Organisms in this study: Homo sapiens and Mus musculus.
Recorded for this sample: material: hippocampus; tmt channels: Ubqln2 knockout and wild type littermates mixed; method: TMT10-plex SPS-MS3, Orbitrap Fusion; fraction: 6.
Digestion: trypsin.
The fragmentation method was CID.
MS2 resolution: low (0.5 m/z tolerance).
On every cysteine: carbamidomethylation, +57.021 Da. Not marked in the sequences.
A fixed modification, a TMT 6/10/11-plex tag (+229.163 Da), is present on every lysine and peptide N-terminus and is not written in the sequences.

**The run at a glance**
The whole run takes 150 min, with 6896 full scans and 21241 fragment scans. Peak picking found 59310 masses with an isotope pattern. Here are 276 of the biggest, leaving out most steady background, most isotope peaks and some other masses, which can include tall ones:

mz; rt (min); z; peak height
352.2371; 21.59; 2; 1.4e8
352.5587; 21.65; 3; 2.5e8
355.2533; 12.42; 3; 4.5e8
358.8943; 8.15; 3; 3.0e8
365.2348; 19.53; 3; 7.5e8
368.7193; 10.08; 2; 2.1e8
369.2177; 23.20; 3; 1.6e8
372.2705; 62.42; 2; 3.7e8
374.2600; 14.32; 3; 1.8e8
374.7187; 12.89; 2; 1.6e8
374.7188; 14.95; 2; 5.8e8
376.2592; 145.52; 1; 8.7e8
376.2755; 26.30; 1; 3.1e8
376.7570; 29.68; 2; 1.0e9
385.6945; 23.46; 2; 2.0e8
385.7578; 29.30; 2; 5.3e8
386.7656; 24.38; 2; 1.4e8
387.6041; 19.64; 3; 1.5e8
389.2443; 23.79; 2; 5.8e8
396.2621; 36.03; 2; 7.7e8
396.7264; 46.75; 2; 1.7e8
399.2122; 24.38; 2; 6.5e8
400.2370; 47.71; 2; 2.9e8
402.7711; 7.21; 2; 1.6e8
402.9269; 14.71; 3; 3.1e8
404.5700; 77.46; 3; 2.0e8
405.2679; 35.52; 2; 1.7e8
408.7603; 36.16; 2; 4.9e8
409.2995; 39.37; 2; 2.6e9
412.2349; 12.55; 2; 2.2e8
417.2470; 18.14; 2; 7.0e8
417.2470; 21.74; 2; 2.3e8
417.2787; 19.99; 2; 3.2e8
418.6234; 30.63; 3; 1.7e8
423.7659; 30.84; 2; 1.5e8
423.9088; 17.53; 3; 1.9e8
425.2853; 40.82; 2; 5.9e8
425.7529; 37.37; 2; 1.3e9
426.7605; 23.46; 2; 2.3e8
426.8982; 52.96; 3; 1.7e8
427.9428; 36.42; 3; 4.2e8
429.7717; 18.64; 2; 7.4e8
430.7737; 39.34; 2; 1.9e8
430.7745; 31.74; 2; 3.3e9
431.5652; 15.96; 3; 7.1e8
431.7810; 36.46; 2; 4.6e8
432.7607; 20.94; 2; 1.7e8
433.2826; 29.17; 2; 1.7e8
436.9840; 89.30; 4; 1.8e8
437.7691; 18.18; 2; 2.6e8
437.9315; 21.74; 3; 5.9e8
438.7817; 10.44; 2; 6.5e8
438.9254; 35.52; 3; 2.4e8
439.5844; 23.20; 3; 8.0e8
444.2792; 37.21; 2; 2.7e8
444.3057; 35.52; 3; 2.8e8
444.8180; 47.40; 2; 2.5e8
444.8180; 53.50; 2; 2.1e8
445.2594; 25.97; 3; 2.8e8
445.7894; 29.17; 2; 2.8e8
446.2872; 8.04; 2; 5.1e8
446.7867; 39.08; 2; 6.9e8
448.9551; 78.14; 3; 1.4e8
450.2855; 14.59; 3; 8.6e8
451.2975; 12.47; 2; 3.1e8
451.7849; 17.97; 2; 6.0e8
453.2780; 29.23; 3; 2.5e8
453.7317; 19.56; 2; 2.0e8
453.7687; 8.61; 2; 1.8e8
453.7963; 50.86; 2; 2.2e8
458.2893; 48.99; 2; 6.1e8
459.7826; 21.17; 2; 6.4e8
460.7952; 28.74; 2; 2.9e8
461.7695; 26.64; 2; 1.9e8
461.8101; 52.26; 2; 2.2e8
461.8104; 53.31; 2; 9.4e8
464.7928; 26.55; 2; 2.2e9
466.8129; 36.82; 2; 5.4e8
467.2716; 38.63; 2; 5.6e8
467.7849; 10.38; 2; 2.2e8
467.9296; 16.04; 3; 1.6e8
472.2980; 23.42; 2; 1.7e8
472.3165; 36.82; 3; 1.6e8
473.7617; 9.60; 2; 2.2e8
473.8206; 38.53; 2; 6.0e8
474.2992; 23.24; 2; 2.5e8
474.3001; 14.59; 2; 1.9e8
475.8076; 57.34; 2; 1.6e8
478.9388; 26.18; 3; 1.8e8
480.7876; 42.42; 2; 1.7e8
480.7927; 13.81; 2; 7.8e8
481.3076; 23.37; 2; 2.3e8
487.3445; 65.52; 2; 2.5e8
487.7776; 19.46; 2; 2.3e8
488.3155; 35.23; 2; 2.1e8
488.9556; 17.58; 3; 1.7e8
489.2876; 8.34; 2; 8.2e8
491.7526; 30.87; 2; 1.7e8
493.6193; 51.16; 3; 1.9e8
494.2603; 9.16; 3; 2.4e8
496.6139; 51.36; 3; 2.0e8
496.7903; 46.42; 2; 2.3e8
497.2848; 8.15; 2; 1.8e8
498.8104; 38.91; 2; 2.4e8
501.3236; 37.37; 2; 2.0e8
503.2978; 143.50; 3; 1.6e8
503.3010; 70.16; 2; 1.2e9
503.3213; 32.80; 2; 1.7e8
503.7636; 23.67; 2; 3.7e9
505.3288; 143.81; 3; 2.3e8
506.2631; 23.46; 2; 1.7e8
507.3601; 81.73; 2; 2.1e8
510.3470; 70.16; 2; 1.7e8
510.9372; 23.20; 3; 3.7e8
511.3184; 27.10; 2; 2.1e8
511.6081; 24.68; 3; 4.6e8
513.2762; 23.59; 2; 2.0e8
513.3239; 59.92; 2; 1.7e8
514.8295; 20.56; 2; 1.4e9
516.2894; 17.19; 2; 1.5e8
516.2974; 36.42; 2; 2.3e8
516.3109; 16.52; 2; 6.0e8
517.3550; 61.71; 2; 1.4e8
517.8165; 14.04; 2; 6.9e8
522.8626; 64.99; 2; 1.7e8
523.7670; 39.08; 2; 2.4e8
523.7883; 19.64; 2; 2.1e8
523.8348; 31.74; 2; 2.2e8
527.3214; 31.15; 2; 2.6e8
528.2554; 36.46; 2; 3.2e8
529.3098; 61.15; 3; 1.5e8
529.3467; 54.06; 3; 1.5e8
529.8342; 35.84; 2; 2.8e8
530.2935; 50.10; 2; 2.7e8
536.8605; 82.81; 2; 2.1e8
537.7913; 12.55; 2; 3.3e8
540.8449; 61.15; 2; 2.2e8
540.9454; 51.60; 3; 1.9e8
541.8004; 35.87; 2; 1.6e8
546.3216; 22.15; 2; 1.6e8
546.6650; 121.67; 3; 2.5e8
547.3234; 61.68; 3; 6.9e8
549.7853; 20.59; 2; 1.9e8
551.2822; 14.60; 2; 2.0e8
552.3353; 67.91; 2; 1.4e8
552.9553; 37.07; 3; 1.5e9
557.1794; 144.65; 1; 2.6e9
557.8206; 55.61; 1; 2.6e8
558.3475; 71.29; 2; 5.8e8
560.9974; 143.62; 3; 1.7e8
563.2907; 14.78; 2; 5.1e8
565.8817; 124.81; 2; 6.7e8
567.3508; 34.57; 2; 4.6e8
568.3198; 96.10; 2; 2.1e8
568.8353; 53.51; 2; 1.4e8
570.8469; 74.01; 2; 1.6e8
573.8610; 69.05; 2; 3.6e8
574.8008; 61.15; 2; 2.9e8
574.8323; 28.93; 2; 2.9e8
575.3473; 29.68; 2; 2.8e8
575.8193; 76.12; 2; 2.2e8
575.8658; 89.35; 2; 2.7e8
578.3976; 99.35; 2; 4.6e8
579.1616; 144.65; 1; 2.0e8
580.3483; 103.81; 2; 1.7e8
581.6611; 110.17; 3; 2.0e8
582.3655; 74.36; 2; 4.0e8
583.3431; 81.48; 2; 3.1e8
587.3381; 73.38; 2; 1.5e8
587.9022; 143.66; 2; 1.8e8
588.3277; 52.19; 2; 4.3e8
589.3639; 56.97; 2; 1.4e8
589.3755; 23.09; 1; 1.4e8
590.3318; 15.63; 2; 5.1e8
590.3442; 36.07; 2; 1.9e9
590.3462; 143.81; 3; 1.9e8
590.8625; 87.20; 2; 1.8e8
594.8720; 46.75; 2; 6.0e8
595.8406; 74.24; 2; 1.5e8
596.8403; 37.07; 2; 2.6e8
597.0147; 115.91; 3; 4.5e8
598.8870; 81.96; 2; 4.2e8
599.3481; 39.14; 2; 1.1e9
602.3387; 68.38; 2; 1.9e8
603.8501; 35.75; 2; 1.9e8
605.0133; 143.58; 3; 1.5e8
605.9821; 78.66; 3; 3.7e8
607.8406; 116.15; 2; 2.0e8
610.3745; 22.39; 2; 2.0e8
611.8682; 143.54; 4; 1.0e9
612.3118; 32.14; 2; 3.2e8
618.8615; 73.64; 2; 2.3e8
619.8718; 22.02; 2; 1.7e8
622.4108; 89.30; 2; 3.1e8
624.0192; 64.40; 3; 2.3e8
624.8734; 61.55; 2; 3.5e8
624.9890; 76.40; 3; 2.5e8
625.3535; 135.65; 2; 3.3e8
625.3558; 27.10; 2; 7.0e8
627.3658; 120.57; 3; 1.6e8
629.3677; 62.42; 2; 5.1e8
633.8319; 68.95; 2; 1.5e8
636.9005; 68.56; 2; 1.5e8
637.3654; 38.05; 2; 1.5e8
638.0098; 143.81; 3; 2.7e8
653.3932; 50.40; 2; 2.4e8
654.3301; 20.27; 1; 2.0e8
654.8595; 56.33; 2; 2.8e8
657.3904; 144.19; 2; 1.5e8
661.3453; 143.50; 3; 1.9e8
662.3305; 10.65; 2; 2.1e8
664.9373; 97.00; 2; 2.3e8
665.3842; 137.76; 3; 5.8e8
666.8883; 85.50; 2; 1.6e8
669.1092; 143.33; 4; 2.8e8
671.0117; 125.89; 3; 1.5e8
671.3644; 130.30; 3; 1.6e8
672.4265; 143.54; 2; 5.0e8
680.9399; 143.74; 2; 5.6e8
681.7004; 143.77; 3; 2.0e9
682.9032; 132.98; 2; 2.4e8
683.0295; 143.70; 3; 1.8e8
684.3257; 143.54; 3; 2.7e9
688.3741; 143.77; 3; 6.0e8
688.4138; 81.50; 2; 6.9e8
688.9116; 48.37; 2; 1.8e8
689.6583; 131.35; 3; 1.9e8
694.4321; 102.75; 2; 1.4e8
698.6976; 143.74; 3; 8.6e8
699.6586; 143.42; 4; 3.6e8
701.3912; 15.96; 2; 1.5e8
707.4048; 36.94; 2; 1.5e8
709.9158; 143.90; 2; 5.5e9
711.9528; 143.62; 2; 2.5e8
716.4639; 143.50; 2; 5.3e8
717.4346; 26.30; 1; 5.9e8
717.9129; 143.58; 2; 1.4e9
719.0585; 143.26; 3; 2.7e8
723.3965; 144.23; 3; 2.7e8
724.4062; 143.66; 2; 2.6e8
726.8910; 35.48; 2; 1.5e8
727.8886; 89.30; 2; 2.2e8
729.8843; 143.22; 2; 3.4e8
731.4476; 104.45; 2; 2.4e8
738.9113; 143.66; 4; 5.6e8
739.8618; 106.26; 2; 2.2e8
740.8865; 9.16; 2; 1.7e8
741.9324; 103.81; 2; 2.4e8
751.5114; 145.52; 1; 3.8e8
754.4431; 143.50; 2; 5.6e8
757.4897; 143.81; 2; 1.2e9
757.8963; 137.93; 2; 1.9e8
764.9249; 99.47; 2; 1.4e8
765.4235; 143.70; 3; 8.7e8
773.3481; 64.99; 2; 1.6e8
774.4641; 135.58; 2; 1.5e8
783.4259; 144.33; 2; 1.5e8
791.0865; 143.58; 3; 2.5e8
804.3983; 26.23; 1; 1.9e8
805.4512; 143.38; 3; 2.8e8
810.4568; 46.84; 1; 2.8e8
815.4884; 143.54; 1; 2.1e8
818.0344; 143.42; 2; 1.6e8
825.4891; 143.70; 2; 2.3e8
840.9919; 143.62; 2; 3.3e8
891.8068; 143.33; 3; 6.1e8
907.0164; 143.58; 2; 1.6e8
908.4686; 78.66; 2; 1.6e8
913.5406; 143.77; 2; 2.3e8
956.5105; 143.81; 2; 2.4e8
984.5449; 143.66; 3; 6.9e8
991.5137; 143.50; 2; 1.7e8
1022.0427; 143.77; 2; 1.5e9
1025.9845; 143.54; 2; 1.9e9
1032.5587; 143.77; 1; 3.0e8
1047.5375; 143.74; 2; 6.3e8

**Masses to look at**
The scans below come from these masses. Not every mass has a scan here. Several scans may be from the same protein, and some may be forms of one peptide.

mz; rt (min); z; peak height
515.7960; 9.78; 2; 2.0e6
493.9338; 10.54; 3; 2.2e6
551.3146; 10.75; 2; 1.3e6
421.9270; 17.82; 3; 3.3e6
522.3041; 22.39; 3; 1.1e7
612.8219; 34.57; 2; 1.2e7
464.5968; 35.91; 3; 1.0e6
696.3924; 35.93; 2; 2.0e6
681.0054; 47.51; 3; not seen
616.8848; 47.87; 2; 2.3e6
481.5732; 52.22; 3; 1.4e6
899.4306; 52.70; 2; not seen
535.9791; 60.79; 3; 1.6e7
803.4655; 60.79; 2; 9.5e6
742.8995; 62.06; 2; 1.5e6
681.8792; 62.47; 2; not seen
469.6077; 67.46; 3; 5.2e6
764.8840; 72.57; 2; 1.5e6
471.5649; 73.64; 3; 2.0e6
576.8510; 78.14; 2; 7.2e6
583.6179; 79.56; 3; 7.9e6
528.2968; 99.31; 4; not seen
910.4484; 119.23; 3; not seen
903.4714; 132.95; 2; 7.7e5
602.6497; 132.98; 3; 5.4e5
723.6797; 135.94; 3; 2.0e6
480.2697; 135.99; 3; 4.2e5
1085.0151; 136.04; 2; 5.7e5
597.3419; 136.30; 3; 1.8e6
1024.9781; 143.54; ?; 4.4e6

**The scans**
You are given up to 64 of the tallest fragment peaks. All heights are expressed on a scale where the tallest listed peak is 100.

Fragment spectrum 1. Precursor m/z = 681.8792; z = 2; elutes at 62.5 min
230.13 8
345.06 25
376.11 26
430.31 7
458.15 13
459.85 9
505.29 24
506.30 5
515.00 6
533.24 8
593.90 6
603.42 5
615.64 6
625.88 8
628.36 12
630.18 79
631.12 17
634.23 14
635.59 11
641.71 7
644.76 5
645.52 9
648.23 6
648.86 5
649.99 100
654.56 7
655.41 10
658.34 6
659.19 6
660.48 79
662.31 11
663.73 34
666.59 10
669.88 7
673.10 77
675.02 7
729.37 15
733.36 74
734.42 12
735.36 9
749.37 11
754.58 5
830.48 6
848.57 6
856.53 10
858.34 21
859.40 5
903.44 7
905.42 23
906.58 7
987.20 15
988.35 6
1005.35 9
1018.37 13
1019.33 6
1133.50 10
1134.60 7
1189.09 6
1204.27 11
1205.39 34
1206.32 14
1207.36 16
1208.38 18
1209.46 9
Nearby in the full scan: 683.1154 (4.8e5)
What each peak is: 376.11 = y1 +K, 505.29 = y2 +E, 634.23 = y3 +E, 733.36 = y4 +V, 905.42 = y6 +GD, 1018.37 = y7 +L, 345.06 = b1 +D, 458.15 = b2 +L, 630.18 = b4 +GD, 729.37 = b5 +V, 858.34 = b6 +E, 430.31 = a2, 673.10 = precursor-H2O++, 506.30 = y2 iso1, 631.12 = b4 iso1, 734.42 = y4 iso1, 859.40 = b6 iso1, 906.58 = y6 iso1, 1019.33 = y7 iso1
Proposed sequence: DLGDVEEK
Conf.: 99%

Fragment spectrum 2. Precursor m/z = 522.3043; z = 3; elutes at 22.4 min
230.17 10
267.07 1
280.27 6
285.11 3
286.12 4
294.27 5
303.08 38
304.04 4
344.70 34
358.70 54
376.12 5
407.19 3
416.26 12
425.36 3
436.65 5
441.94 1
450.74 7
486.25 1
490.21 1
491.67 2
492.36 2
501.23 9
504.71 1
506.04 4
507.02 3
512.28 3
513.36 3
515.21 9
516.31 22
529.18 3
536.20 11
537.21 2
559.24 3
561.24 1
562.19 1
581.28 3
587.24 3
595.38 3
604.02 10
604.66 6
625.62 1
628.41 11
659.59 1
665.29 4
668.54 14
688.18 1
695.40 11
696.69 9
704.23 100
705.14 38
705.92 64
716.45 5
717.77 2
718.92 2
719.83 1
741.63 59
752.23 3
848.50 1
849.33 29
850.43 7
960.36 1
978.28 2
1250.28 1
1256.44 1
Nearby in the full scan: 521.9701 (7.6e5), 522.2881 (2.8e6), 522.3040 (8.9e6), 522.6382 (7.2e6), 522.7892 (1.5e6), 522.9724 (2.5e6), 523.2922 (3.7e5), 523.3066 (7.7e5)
What each peak is: 376.12 = y1 +K, 536.20 = y2 +C, 665.29 = y3 +E, 752.23 = y4 +S, 849.33 = y5 +P, 425.36 = y5++, 587.24 = b1 +K, 294.27 = b1++, 716.45 = b2 +E, 358.70 = b2++, 407.19 = b3++ +P, 450.74 = b4++ +S, 515.21 = b5++ +E, 595.38 = b6++ +C, 416.26 = y5-H2O++, 559.24 = a1, 516.31 = precursor-H2O+++, 537.21 = y2 iso1, 850.43 = y5 iso1
Proposed sequence: KEPSECK
Conf.: 99%

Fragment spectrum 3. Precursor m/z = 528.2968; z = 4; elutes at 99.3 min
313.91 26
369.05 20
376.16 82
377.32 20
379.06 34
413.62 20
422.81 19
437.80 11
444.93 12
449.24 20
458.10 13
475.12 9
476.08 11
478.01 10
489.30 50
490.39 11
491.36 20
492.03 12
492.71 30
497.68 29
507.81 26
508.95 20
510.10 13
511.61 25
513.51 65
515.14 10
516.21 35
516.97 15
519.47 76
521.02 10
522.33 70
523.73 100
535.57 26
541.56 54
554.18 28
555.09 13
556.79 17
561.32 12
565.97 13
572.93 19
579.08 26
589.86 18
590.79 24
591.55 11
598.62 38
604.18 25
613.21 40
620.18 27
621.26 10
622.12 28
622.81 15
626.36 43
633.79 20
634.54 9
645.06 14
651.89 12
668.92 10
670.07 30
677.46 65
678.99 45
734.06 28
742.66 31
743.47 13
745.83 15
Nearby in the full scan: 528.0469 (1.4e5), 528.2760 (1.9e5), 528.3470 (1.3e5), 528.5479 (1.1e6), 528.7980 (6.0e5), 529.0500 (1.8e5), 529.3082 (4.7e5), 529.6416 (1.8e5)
What each peak is: 376.16 = y1 +K, 489.30 = y2 +L, 626.36 = y3 +H, 541.56 = y7++, 598.62 = y9++ +GG, 633.79 = y10++ +A, 677.46 = y11++ +S, 745.83 = y12++ +H, 521.02 = b2 +CM, 620.18 = b3 +V, 379.06 = b4++ +H, 515.14 = b8++, 565.97 = b9++ +T, 678.99 = b11++ +LI, 742.66 = b12++ +Q, 523.73 = precursor-H2O++++, 377.32 = y1 iso1, 490.39 = y2 iso1, 621.26 = b3 iso1
Proposed sequence: CMVHSAGGTLIQHLK
Conf.: 99%

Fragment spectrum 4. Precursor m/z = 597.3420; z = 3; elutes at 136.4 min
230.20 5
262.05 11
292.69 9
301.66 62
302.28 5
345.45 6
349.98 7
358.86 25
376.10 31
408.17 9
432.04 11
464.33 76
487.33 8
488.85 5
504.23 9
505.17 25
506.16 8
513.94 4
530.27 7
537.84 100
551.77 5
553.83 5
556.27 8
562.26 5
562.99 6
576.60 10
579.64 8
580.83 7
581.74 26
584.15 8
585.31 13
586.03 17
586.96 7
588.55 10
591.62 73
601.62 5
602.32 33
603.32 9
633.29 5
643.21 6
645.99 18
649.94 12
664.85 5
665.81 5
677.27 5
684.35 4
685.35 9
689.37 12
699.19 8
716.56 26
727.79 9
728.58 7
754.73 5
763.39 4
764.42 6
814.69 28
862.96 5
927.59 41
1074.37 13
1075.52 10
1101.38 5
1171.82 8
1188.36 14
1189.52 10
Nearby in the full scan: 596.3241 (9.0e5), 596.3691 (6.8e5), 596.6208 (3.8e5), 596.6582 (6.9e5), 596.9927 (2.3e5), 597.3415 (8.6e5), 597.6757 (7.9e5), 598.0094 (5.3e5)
What each peak is: 376.10 = y1 +K, 505.17 = y2 +E, 602.32 = y3 +P, 301.66 = y3++, 358.86 = y4++ +N, 432.04 = y5++ +F, 488.85 = y6++ +I, 556.27 = b3 +QVV, 685.35 = b4 +E, 408.17 = b5++ +E, 927.59 = b6 +I, 464.33 = b6++, 1074.37 = b7 +F, 537.84 = b7++, 643.21 = b9++ +NP, 487.33 = y2-H2O, 585.31 = y3-NH3, 586.03 = b8-H2O++, 716.56 = y4 or y10++, 591.62 = precursor-H2O+++, 506.16 = y2 iso1, 603.32 = y3 iso1, 1075.52 = b7 iso1
Proposed sequence: QVVEEIFNPEK
Conf.: 99%

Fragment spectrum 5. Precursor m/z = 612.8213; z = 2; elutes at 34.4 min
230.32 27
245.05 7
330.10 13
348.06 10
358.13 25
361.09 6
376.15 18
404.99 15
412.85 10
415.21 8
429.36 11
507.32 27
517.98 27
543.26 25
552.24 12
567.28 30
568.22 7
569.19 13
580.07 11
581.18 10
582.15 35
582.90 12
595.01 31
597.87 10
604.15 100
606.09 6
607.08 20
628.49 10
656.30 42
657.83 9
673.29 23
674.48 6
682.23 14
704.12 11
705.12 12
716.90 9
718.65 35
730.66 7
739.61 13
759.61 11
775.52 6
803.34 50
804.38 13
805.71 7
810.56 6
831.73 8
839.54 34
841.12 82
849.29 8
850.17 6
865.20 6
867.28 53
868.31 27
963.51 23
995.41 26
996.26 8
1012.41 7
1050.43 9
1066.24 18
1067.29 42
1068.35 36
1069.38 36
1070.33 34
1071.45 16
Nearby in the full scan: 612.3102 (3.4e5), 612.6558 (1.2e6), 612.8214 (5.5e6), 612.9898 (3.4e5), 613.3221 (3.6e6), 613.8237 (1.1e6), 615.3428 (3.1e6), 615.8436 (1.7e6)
What each peak is: 569.19 = y4, 682.23 = y5 +I, 867.28 = y7 +GQ, 358.13 = b1 +Q, 415.21 = b2 +G, 543.26 = b3 +Q, 656.30 = b4 +I, 803.34 = b5 +F, 963.51 = b6 +C, 1050.43 = b7 +S, 245.05 = y2-NH3, 849.29 = y7-H2O, 330.10 = a1, 775.52 = a5, 604.15 = precursor-H2O++, 804.38 = b5 iso1, 868.31 = y7 iso1
Proposed sequence: QGQIFCSR
Conf.: 99%

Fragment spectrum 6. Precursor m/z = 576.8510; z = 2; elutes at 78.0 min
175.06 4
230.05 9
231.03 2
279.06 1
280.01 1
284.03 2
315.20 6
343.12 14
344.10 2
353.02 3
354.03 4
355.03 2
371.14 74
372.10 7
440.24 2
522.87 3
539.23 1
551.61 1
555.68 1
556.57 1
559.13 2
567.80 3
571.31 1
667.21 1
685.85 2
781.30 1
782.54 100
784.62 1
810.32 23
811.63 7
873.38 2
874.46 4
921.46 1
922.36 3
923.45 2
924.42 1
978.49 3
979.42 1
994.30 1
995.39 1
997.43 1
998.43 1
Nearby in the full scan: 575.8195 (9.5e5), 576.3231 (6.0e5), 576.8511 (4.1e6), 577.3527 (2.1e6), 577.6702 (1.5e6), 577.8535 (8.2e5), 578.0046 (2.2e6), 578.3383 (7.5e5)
What each peak is: 175.06 = y1 +R, 371.14 = y3 +PV, 810.32 = y7, 343.12 = b1 +L, 782.54 = b5, 978.49 = b7 +PV, 315.20 = a1, 567.80 = precursor-H2O++, 372.10 = y3 iso1, 979.42 = b7 iso1
Proposed sequence: LPVQDPVR
Conf.: 98%

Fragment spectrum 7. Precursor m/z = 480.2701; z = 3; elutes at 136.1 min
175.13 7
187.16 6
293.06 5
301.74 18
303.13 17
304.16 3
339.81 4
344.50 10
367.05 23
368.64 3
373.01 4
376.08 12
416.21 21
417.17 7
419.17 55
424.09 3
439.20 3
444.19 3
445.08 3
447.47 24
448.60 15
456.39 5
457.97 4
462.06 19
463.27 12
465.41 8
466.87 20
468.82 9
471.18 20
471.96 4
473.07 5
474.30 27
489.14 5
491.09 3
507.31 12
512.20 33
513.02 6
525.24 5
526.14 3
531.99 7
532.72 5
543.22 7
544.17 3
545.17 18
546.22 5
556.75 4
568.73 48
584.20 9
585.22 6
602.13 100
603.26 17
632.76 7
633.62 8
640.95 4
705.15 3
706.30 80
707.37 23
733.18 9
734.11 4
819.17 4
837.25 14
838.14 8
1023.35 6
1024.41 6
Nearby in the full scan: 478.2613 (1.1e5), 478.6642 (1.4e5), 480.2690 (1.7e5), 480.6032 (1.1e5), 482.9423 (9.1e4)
What each peak is: 175.13 = y1 +R, 303.13 = y2 +Q, 416.21 = y3 +L, 545.17 = y4 +E, 602.13 = y5 +G, 301.74 = y5++, 733.18 = y6 +M, 367.05 = y6++, 456.39 = b2 +IL, 543.22 = b3 +S, 706.30 = b4 +Y, 837.25 = b5 +M, 419.17 = b5++, 447.47 = b6++ +G, 1023.35 = b7 +E, 512.20 = b7++, 568.73 = b8++ +L, 632.76 = b9++ +Q, 584.20 = y5-H2O, 525.24 = b3-H2O, 474.30 = precursor-H2O+++, 417.17 = y3 iso1, 544.17 = b3 iso1, 546.22 = y4 iso1, 603.26 = y5 iso1, 707.37 = b4 iso1, 734.11 = y6 iso1, 838.14 = b5 iso1
Proposed sequence: ILSYMGELQR
Conf.: 99%

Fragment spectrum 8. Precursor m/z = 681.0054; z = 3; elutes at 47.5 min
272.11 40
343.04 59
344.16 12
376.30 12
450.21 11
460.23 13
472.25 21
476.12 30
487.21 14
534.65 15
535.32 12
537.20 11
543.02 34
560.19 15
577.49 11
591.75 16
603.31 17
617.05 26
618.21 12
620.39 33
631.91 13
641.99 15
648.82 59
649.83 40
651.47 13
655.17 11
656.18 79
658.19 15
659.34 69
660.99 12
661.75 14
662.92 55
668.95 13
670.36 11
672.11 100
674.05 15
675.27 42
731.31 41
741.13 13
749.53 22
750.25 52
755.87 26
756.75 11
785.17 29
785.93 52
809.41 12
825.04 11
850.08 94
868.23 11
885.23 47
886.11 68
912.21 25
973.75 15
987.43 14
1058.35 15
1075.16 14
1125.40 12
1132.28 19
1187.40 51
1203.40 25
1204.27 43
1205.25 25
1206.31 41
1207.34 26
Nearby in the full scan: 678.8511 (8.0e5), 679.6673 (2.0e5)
What each peak is: 272.11 = y2 +PR, 343.04 = y3 +A, 472.25 = y4 +E, 543.02 = y5 +A, 674.05 = y6 +M, 731.31 = y7 +G, 487.21 = y11++, 560.19 = b4, 617.05 = b5 +G, 868.23 = b8 +PPG, 534.65 = b10++ +EA, 1125.40 = b11 +G, 591.75 = b12++ +G, 620.39 = b13++ +G, 750.25 = b16++ +AGM, 850.08 = b18++ +AE, 885.23 = b19++ +A, 785.17 = b17++ or y8-NH3, 618.21 = b5 iso1
Proposed sequence: GTTAGPPGEAGGGAGMAEAPR
Conf.: 99%

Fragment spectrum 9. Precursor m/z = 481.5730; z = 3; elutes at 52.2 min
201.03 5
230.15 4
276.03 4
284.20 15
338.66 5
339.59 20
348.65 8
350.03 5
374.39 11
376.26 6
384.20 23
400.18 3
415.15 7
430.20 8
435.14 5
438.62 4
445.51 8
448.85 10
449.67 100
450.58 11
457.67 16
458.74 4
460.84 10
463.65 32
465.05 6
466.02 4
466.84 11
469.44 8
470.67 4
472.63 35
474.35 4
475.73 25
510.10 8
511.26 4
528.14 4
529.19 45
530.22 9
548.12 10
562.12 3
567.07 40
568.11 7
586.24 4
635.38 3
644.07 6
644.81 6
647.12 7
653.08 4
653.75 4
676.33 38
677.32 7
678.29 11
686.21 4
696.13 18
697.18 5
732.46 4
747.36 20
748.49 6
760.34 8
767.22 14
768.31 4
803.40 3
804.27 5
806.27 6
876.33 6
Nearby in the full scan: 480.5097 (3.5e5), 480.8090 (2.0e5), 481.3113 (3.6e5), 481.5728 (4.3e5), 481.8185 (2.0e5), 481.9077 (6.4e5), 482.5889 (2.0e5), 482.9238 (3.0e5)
What each peak is: 350.03 = y3 +HGH, 510.10 = y4 +C, 567.07 = y5 +G, 284.20 = y5++, 696.13 = y6 +E, 348.65 = y6++, 767.22 = y7 +A, 384.20 = y7++, 457.67 = y8++ +F, 430.20 = b2 +VT, 529.19 = b3 +V, 676.33 = b4 +F, 747.36 = b5 +A, 374.39 = b5++, 876.33 = b6 +E, 438.62 = b6++, 339.59 = y6-H2O++, 448.85 = y8-H2O++, 475.73 = precursor-H2O+++, 530.22 = b3 iso1, 568.11 = y5 iso1, 677.32 = b4 iso1, 697.18 = y6 iso1, 748.49 = b5 iso1, 768.31 = y7 iso1
Proposed sequence: VTVFAEGCHGH
Conf.: 99%

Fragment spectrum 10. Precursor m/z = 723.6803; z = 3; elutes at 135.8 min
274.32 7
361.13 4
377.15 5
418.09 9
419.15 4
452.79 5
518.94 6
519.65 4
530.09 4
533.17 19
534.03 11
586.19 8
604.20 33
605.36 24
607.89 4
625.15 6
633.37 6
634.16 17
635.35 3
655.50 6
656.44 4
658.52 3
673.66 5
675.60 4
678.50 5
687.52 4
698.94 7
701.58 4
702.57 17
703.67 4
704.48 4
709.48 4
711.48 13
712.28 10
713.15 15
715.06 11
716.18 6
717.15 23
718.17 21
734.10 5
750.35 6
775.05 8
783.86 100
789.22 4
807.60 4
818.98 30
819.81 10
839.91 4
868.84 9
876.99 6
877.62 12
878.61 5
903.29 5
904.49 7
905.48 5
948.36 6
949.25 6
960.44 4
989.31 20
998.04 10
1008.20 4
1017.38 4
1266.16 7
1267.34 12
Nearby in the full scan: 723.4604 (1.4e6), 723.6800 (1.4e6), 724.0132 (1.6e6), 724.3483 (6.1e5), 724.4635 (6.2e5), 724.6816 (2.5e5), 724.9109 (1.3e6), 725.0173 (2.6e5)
What each peak is: 361.13 = y3 +SVR, 418.09 = y4 +G, 533.17 = y5 +D, 604.20 = y6 +A, 717.15 = y7 +L, 903.29 = y8 +W, 960.44 = y9 +G, 1017.38 = y10 +G, 377.15 = b1 +F, 634.16 = b4 +SGL, 783.86 = b12++, 818.98 = b13++ +A, 948.36 = b16++ +DGS, 998.04 = b17++ +V, 586.19 = y6-H2O, 989.31 = b17-H2O++ or b17-NH3++, 419.15 = y4 iso1, 635.35 = b4 iso1
Proposed sequence: FSGLDQCDGGWLADGSVR
Conf.: 99%

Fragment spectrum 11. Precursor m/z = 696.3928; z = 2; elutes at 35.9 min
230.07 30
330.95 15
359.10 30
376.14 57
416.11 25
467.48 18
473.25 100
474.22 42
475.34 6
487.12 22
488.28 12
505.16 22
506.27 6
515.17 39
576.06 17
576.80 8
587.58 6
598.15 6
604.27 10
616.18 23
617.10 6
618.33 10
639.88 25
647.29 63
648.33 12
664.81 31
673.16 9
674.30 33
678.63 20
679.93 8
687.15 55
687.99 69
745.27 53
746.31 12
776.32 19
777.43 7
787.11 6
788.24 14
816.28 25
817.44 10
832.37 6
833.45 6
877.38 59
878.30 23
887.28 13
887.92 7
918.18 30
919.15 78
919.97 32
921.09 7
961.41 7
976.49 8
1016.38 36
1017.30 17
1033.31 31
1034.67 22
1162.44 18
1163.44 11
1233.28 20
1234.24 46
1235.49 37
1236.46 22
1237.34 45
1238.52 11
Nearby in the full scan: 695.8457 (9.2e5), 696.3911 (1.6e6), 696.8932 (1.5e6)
What each peak is: 376.14 = y1 +K, 505.16 = y2 +E, 647.29 = y4 +AA, 776.32 = y5 +E, 877.38 = y6 +T, 976.49 = y7 +V, 1033.31 = y8 +G, 359.10 = b1 +Q(deam), 416.11 = b2 +G, 515.17 = b3 +V, 616.18 = b4 +T, 745.27 = b5 +E, 816.28 = b6 +A, 887.28 = b7 +A, 1016.38 = b8 +E, 598.15 = b4-H2O, 487.12 = a3 or y2-H2O, 687.15 = precursor-H2O++, 506.27 = y2 iso1, 617.10 = b4 iso1, 648.33 = y4 iso1, 746.31 = b5 iso1, 777.43 = y5 iso1, 817.44 = b6 iso1, 878.30 = y6 iso1, 1017.30 = b8 iso1
Proposed sequence: Q(deam)GVTEAAEK
Conf.: 99%

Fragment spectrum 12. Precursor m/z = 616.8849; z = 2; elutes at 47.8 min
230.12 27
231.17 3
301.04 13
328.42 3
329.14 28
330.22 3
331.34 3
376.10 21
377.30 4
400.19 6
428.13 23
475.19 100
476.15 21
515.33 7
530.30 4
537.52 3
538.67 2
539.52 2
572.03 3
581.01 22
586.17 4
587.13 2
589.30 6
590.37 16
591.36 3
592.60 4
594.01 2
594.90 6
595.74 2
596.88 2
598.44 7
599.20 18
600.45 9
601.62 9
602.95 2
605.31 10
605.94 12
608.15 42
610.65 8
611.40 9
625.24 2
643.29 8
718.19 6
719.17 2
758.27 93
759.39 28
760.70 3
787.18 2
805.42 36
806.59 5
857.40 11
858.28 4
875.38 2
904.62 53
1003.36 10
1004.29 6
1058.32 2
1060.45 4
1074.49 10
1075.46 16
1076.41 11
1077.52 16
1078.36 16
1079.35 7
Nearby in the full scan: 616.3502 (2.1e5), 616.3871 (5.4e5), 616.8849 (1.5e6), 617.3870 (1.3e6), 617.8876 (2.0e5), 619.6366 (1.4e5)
What each peak is: 376.10 = y1 +K, 475.19 = y2 +V, 590.37 = y3 +D, 805.42 = y5 +SQ, 904.62 = y6 +V, 329.14 = b1 +V, 428.13 = b2 +V, 515.33 = b3 +S, 643.29 = b4 +Q, 758.27 = b5 +D, 857.40 = b6 +V, 625.24 = b4-H2O, 301.04 = a1, 400.19 = a2, 608.15 = precursor-H2O++, 476.15 = y2 iso1, 591.36 = y3 iso1, 759.39 = b5 iso1, 806.59 = y5 iso1, 858.28 = b6 iso1
Proposed sequence: VVSQDVK
Conf.: 99%

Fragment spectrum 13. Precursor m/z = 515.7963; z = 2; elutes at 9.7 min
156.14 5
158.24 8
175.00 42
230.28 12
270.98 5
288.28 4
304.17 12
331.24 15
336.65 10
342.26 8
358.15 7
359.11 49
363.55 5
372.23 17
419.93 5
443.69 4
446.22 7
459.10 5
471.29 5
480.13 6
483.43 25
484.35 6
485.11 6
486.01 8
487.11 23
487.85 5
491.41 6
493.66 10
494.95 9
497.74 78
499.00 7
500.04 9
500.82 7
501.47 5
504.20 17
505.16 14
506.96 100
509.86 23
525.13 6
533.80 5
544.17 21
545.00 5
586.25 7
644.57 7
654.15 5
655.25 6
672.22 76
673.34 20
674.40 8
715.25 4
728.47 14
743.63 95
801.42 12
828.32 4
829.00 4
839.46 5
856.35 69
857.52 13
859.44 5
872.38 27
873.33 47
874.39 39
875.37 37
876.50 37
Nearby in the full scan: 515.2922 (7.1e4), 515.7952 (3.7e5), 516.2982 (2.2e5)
What each peak is: 175.00 = y1 +R, 672.22 = y6, 336.65 = y6++, 856.35 = b6, 270.98 = y2-NH3, 331.24 = a1, 459.10 = a2, 715.25 = a5, 828.32 = a6, 359.11 = y3 or b1, 487.11 = b2 or y4, 544.17 = b3 or y5, 506.96 = precursor-H2O++, 673.34 = y6 iso1, 857.52 = b6 iso1
Proposed sequence: EQGQALR
Conf.: 65%
Other possibilities: AENQALR, probability 15%; GQEQALR, probability 10%
Another sequence also explains some of the peaks.

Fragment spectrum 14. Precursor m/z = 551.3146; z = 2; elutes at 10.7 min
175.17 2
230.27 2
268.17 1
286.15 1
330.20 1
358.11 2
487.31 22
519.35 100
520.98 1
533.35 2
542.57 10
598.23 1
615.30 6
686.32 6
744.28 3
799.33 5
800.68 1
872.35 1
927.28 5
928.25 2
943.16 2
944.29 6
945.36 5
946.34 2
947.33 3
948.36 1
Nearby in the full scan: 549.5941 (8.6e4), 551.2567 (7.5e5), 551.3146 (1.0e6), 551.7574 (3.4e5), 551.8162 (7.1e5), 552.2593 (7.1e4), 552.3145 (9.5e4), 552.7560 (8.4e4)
What each peak is: 175.17 = y1 +R, 744.28 = y6, 686.32 = b4, 799.33 = b5 +L, 927.28 = b6 +Q, 487.31 = b2 or y4, 542.57 = precursor-H2O++, 928.25 = b6 iso1
Proposed sequence: QEQALQR
Conf.: 99%

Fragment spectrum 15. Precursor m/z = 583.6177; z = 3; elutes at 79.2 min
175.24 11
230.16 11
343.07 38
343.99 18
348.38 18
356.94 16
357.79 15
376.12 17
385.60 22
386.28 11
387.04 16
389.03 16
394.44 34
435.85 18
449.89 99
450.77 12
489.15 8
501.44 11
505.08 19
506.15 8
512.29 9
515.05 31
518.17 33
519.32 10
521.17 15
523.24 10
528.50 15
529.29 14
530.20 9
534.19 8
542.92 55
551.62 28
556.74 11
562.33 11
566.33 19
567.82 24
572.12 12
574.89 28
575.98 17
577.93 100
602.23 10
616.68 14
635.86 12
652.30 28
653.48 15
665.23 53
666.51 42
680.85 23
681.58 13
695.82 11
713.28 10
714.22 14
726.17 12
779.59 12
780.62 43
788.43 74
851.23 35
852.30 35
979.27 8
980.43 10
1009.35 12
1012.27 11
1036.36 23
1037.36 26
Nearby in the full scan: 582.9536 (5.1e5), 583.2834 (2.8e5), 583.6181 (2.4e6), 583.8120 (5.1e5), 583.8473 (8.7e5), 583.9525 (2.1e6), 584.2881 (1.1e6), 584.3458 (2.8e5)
What each peak is: 389.03 = y3 +VDR, 518.17 = y4 +E, 665.23 = y5 +F, 851.23 = y6 +W, 979.27 = y7 +Q, 1036.36 = y8 +G, 489.15 = b2 +MQ, 713.28 = b4 +SH, 385.60 = b5++ +G, 449.89 = b6++ +Q, 542.92 = b7++ +W, 616.68 = b8++ +F, 680.85 = b9++ +E, 577.93 = precursor-H2O+++, 519.32 = y4 iso1
Proposed sequence: MQSHGQWFEVDR
Conf.: 99%

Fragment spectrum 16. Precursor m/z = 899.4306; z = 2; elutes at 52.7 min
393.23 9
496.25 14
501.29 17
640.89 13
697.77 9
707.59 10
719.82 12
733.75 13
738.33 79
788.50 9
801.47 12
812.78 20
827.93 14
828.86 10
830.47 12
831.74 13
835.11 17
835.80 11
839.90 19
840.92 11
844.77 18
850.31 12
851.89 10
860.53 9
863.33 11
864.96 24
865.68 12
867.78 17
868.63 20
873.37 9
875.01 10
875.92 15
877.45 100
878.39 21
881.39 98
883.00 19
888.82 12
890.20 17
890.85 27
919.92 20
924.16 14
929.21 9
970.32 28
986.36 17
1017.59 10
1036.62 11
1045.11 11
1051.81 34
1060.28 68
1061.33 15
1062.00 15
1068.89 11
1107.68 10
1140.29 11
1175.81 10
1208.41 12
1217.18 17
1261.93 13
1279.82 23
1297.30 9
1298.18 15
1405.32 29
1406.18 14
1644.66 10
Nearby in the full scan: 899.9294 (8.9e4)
What each peak is: 501.29 = y4, 929.21 = y8, 1060.28 = y9 +M, 1405.32 = y12 +TED, 393.23 = b1 +Y, 738.33 = b4 +TED, 970.32 = b6 +MT, 1297.30 = b9 +PTE, 890.20 = precursor-H2O++, 1061.33 = y9 iso1, 1406.18 = y12 iso1
Proposed sequence: YTEDMTPTEQTPR
Conf.: 98%

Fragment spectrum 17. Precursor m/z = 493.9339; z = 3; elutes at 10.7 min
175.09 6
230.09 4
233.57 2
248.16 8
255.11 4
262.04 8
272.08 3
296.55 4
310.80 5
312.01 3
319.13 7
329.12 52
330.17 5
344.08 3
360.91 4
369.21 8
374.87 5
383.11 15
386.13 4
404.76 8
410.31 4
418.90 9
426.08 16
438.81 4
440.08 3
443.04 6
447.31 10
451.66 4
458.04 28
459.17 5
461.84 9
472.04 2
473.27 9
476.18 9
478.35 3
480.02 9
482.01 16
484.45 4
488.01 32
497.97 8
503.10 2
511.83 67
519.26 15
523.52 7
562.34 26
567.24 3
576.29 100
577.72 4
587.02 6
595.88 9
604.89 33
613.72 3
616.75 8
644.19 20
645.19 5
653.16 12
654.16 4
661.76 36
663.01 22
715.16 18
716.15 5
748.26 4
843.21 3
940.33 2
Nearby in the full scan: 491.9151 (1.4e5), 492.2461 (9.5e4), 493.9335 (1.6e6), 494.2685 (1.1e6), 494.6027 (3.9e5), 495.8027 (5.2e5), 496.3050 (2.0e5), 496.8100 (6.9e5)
What each peak is: 175.09 = y1 +R, 272.08 = y2 +P, 329.12 = y3 +G, 458.04 = y4 +E, 587.02 = y5 +E, 644.19 = y6 +G, 715.16 = y7 +A, 843.21 = y8 +Q, 940.33 = y9 +P, 519.26 = y10++ +P, 386.13 = b1 +R, 443.04 = b2 +G, 383.11 = b5++ +PPQ, 418.90 = b6++ +A, 447.31 = b7++ +G, 511.83 = b8++ +E, 576.29 = b9++ +E, 604.89 = b10++ +G, 653.16 = b11++ +P, 440.08 = y4-H2O, 461.84 = y9-H2O++, 426.08 = b2-NH3, 595.88 = b10-H2O++, 488.01 = precursor-H2O+++, 459.17 = y4 iso1, 645.19 = y6 iso1, 716.15 = y7 iso1
Proposed sequence: RGPPQAGEEGPR
Conf.: 99%

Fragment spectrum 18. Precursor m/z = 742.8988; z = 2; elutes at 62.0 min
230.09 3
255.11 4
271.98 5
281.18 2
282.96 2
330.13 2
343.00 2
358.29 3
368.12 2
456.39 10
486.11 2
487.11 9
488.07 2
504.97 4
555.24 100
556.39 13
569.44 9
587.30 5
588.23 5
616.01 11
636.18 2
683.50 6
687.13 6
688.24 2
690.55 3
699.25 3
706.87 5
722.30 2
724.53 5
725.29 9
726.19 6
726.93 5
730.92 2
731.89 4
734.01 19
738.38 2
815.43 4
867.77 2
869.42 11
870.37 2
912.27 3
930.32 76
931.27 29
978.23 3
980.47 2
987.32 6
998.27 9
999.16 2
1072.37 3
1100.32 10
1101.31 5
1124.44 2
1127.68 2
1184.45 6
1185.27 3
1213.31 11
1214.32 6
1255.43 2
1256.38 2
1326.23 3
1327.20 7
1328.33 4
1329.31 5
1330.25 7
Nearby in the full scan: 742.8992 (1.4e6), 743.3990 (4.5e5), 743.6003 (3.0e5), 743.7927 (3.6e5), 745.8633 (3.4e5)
What each peak is: 271.98 = y2 +PR, 555.24 = y5 +GLL, 869.42 = y8 +AQD, 998.27 = y9 +E, 1184.45 = y11 +GE, 487.11 = b3 +AGE, 616.01 = b4 +E, 687.13 = b5 +A, 815.43 = b6 +Q, 930.32 = b7 +D, 987.32 = b8 +G, 1100.32 = b9 +L, 1213.31 = b10 +L, 255.11 = y2-NH3, 368.12 = y3-NH3, 980.47 = y9-H2O, 912.27 = b7-H2O, 330.13 = a2, 1072.37 = a9, 734.01 = precursor-H2O++, 488.07 = b3 iso1, 556.39 = y5 iso1, 688.24 = b5 iso1, 870.37 = y8 iso1, 931.27 = b7 iso1, 999.16 = y9 iso1, 1101.31 = b9 iso1, 1185.27 = y11 iso1, 1214.32 = b10 iso1
Proposed sequence: AGEEAQDGLLPR
Conf.: 99%

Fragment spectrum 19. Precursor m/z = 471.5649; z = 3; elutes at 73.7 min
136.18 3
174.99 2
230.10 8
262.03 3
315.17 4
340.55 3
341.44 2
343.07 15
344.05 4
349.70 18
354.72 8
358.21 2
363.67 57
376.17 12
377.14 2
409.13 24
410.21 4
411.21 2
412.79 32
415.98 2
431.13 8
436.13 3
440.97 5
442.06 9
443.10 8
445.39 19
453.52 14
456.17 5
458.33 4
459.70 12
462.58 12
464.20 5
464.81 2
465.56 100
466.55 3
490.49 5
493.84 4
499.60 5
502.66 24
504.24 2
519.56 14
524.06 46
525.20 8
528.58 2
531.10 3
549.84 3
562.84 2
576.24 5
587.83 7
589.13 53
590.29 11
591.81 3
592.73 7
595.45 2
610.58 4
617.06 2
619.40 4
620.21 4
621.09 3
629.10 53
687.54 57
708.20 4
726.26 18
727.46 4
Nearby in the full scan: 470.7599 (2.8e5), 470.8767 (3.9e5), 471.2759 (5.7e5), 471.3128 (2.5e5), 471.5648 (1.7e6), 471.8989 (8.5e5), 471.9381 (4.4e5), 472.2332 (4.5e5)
What each peak is: 174.99 = y1 +R, 262.03 = y2 +S, 409.13 = y3 +F, 524.06 = y4 +D, 412.79 = y6++ +HY, 589.13 = b3 +PFD, 726.26 = b4 +H, 363.67 = b4++, 445.39 = b5++ +Y, 502.66 = b6++ +D, 576.24 = b7++ +F, 456.17 = b2-H2O, 465.56 = precursor-H2O+++, 410.21 = y3 iso1, 525.20 = y4 iso1, 590.29 = b3 iso1
Proposed sequence: PFDHYDFSR
Conf.: 99%

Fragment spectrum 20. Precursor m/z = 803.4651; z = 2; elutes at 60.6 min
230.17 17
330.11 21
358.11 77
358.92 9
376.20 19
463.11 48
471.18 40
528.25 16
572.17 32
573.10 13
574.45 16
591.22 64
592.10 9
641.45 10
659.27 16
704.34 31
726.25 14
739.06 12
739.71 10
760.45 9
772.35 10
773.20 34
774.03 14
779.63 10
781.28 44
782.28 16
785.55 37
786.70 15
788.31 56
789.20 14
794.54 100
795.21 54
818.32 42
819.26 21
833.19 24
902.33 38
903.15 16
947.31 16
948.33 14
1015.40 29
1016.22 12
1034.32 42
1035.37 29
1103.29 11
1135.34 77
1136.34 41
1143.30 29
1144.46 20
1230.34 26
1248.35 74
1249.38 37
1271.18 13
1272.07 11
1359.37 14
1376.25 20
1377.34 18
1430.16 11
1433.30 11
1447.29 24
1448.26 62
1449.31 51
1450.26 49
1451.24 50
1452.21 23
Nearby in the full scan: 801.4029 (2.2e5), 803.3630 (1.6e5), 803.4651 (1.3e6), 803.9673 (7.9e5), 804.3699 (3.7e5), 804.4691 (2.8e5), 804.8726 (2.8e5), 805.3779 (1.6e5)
What each peak is: 376.20 = y1 +K, 463.11 = y2 +S, 591.22 = y3 +Q, 704.34 = y4 +L, 818.32 = y5 +N, 947.31 = y6 +E, 1034.32 = y7 +S, 1135.34 = y8 +T, 1248.35 = y9 +L, 471.18 = b2 +QL, 572.17 = b3 +T, 659.27 = b4 +S, 788.31 = b5 +E, 902.33 = b6 +N, 1015.40 = b7 +L, 1230.34 = b9 +QS, 330.11 = a1, 358.11 = b1 or y1-H2O, 794.54 = precursor-H2O++, 573.10 = b3 iso1, 592.10 = y3 iso1, 789.20 = b5 iso1, 819.26 = y5 iso1, 903.15 = b6 iso1, 1016.22 = b7 iso1, 1035.37 = y7 iso1, 1136.34 = y8 iso1, 1249.38 = y9 iso1
Proposed sequence: QLTSENLQSK
Conf.: 99%

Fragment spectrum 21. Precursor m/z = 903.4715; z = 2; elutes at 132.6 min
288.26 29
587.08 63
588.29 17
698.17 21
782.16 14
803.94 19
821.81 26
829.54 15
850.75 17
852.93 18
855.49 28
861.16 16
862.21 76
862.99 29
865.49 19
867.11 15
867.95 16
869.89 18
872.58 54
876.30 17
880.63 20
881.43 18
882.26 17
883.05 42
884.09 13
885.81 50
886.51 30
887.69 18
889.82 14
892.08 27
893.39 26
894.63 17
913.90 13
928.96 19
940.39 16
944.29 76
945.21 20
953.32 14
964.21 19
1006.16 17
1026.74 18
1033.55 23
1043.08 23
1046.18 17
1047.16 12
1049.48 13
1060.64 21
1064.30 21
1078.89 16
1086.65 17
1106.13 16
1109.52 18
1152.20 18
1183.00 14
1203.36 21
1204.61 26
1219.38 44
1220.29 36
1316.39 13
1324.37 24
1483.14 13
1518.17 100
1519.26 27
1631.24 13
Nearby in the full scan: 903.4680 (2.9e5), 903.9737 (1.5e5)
What each peak is: 862.21 = y8, 1219.38 = y11 +LED, 587.08 = b3 +ELD, 944.29 = b6 +LED, 1203.36 = b9 +STA, 1316.39 = b10 or y12-H2O, 945.21 = b6 iso1, 1220.29 = y11 iso1
Proposed sequence: ELDLEDSTALSDLR
Conf.: 95%

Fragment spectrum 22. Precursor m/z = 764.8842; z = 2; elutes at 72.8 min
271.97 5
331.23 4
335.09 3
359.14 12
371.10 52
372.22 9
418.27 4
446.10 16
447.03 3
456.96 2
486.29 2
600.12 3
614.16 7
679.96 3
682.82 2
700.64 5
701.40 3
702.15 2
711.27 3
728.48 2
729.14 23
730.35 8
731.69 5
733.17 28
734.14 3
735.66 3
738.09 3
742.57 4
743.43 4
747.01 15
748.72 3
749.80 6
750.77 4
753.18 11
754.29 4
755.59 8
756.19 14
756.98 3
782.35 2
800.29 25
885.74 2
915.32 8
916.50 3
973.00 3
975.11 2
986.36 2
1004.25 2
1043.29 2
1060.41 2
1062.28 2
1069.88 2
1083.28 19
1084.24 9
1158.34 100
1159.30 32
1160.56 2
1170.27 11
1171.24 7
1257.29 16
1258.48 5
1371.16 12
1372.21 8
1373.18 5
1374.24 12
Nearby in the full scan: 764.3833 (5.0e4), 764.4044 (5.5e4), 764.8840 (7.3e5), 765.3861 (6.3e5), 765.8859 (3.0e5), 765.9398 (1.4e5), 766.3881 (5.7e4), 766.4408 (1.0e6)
What each peak is: 271.97 = y2 +PR, 371.10 = y3 +V, 614.16 = y6 +GAD, 800.29 = y7 +W, 986.36 = y9 +GE, 1083.28 = y10 +P, 1170.27 = y11 +S, 359.14 = b1 +E, 446.10 = b2 +S, 600.12 = b4 +PG, 729.14 = b5 +E, 915.32 = b6 +W, 1043.29 = b8 +GA, 1158.34 = b9 +D, 711.27 = b5-H2O, 372.22 = y3 iso1, 447.03 = b2 iso1, 916.50 = b6 iso1, 1084.24 = y10 iso1, 1159.30 = b9 iso1, 1171.24 = y11 iso1
Proposed sequence: ESPGEWGADVPR
Conf.: 99%

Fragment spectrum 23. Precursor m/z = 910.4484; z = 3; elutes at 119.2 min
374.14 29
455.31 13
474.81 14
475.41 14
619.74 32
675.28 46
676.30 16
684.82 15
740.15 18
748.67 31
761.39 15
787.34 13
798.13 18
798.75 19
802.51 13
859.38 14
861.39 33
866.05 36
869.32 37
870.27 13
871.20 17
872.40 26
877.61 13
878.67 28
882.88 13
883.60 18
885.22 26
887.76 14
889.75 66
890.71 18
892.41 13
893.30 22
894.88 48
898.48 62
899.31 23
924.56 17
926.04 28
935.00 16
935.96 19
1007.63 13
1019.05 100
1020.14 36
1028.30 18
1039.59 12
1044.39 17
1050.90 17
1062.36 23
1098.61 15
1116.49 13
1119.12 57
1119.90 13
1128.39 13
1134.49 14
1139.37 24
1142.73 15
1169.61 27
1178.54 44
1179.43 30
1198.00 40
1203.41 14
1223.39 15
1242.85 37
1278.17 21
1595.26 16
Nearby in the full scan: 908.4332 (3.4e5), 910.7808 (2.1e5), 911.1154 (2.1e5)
What each peak is: 374.14 = y4, 675.28 = y7 +SLT, 861.39 = y8 +W, 1134.49 = y11 +DGT, 455.31 = b2 +PQ, 1139.37 = b9, 619.74 = b10++ +V, 748.67 = b12++ +EE, 935.00 = b16++, 1178.54 = b20++, 1242.85 = b22++ +GA, 1278.17 = b23++ +A, 1116.49 = y11-H2O, 926.04 = b16-H2O++, 1019.05 = b17-H2O++, 1062.36 = b18-H2O++, 1119.12 = b19-H2O++, 1169.61 = b20-H2O++, 1198.00 = b21-H2O++, 676.30 = y7 iso1
Proposed sequence: PQPDGEASQVEEVDGTWSLTGAAR
Conf.: 90%

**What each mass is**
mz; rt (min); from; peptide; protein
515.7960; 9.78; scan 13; EQGQALR (uncertain); Slc1a3, if the peptide is right
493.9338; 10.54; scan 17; RGPPQAGEEGPR; Lmtk3
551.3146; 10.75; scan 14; QEQALQR; Syne1
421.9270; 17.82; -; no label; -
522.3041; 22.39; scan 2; KEPSECK; Camsap2
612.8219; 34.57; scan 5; QGQIFCSR; Prickle2
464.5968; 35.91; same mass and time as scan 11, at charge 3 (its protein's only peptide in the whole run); Q(deam)GVTEAAEK; Sncb (or a close relative) (rests on one peptide)
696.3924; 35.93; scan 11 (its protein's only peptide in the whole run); Q(deam)GVTEAAEK; Sncb (or a close relative) (rests on one peptide)
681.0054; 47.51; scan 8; GTTAGPPGEAGGGAGMAEAPR; Ppp1r9b
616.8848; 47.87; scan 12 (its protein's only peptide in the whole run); VVSQDVK; Tbc1d8b (rests on one peptide)
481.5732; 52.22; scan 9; VTVFAEGCHGH; Etfdh
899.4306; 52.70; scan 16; YTEDMTPTEQTPR; Prickle2
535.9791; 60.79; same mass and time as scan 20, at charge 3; QLTSENLQSK; Etfdh
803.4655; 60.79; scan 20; QLTSENLQSK; Etfdh
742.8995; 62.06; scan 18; AGEEAQDGLLPR; Lmtk3
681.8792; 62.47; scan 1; DLGDVEEK; Scfd2
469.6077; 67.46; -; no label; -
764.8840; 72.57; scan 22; ESPGEWGADVPR; Lmtk3
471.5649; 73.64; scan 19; PFDHYDFSR; Camsap2
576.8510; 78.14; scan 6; LPVQDPVR; Syne1
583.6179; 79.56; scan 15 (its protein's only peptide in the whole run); MQSHGQWFEVDR; Cpne4 (rests on one peptide)
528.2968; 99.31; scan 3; CMVHSAGGTLIQHLK; Aacs
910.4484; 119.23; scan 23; PQPDGEASQVEEVDGTWSLTGAAR; Tnks1bp1
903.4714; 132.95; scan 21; ELDLEDSTALSDLR; Syne1
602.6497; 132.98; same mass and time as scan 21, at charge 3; ELDLEDSTALSDLR; Syne1
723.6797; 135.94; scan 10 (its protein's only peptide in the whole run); FSGLDQCDGGWLADGSVR; Hapln2 (rests on one peptide)
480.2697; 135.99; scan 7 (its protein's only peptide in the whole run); ILSYMGELQR; Rtkn (rests on one peptide)
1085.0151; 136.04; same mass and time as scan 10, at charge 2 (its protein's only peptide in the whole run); FSGLDQCDGGWLADGSVR; Hapln2 (rests on one peptide)
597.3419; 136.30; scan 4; QVVEEIFNPEK; Scfd2
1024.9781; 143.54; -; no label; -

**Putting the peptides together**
- Scans 1 and 4: 2 peptides of Sec1 family domain-containing protein 2 (Scfd2, Q8BTY8). These scans cover residues 490-497 and 578-588 of its 684 residues.
- Scans 2 and 19: 2 peptides of Calmodulin-regulated spectrin-associated protein 2 (Camsap2, Q8C1B1). These scans cover residues 21-29 and 1024-1030 of its 1461 residues.
- Scans 5 and 16: 2 peptides of Prickle-like protein 2 (Prickle2, Q80Y24). These scans cover residues 301-308 and 530-542 of its 845 residues.
- Scans 6, 14 and 21: 3 peptides of Nesprin-1 (Syne1, Q6ZWR6). These scans cover residues 1088-1095, 6090-6096 and 8230-8243 of its 8799 residues.
- Scans 9 and 20: 2 peptides of Electron transfer flavoprotein-ubiquinone oxidoreductase, mitochondrial (Etfdh, Q921G7). These scans cover residues 240-250 and 416-425 of its 616 residues.
- Scans 17, 18 and 22: 3 peptides of non-specific serine/threonine protein kinase (Lmtk3, A0A3B2WCD2). These scans cover residues 897-908, 1110-1121 and 1252-1263 of its 1446 residues.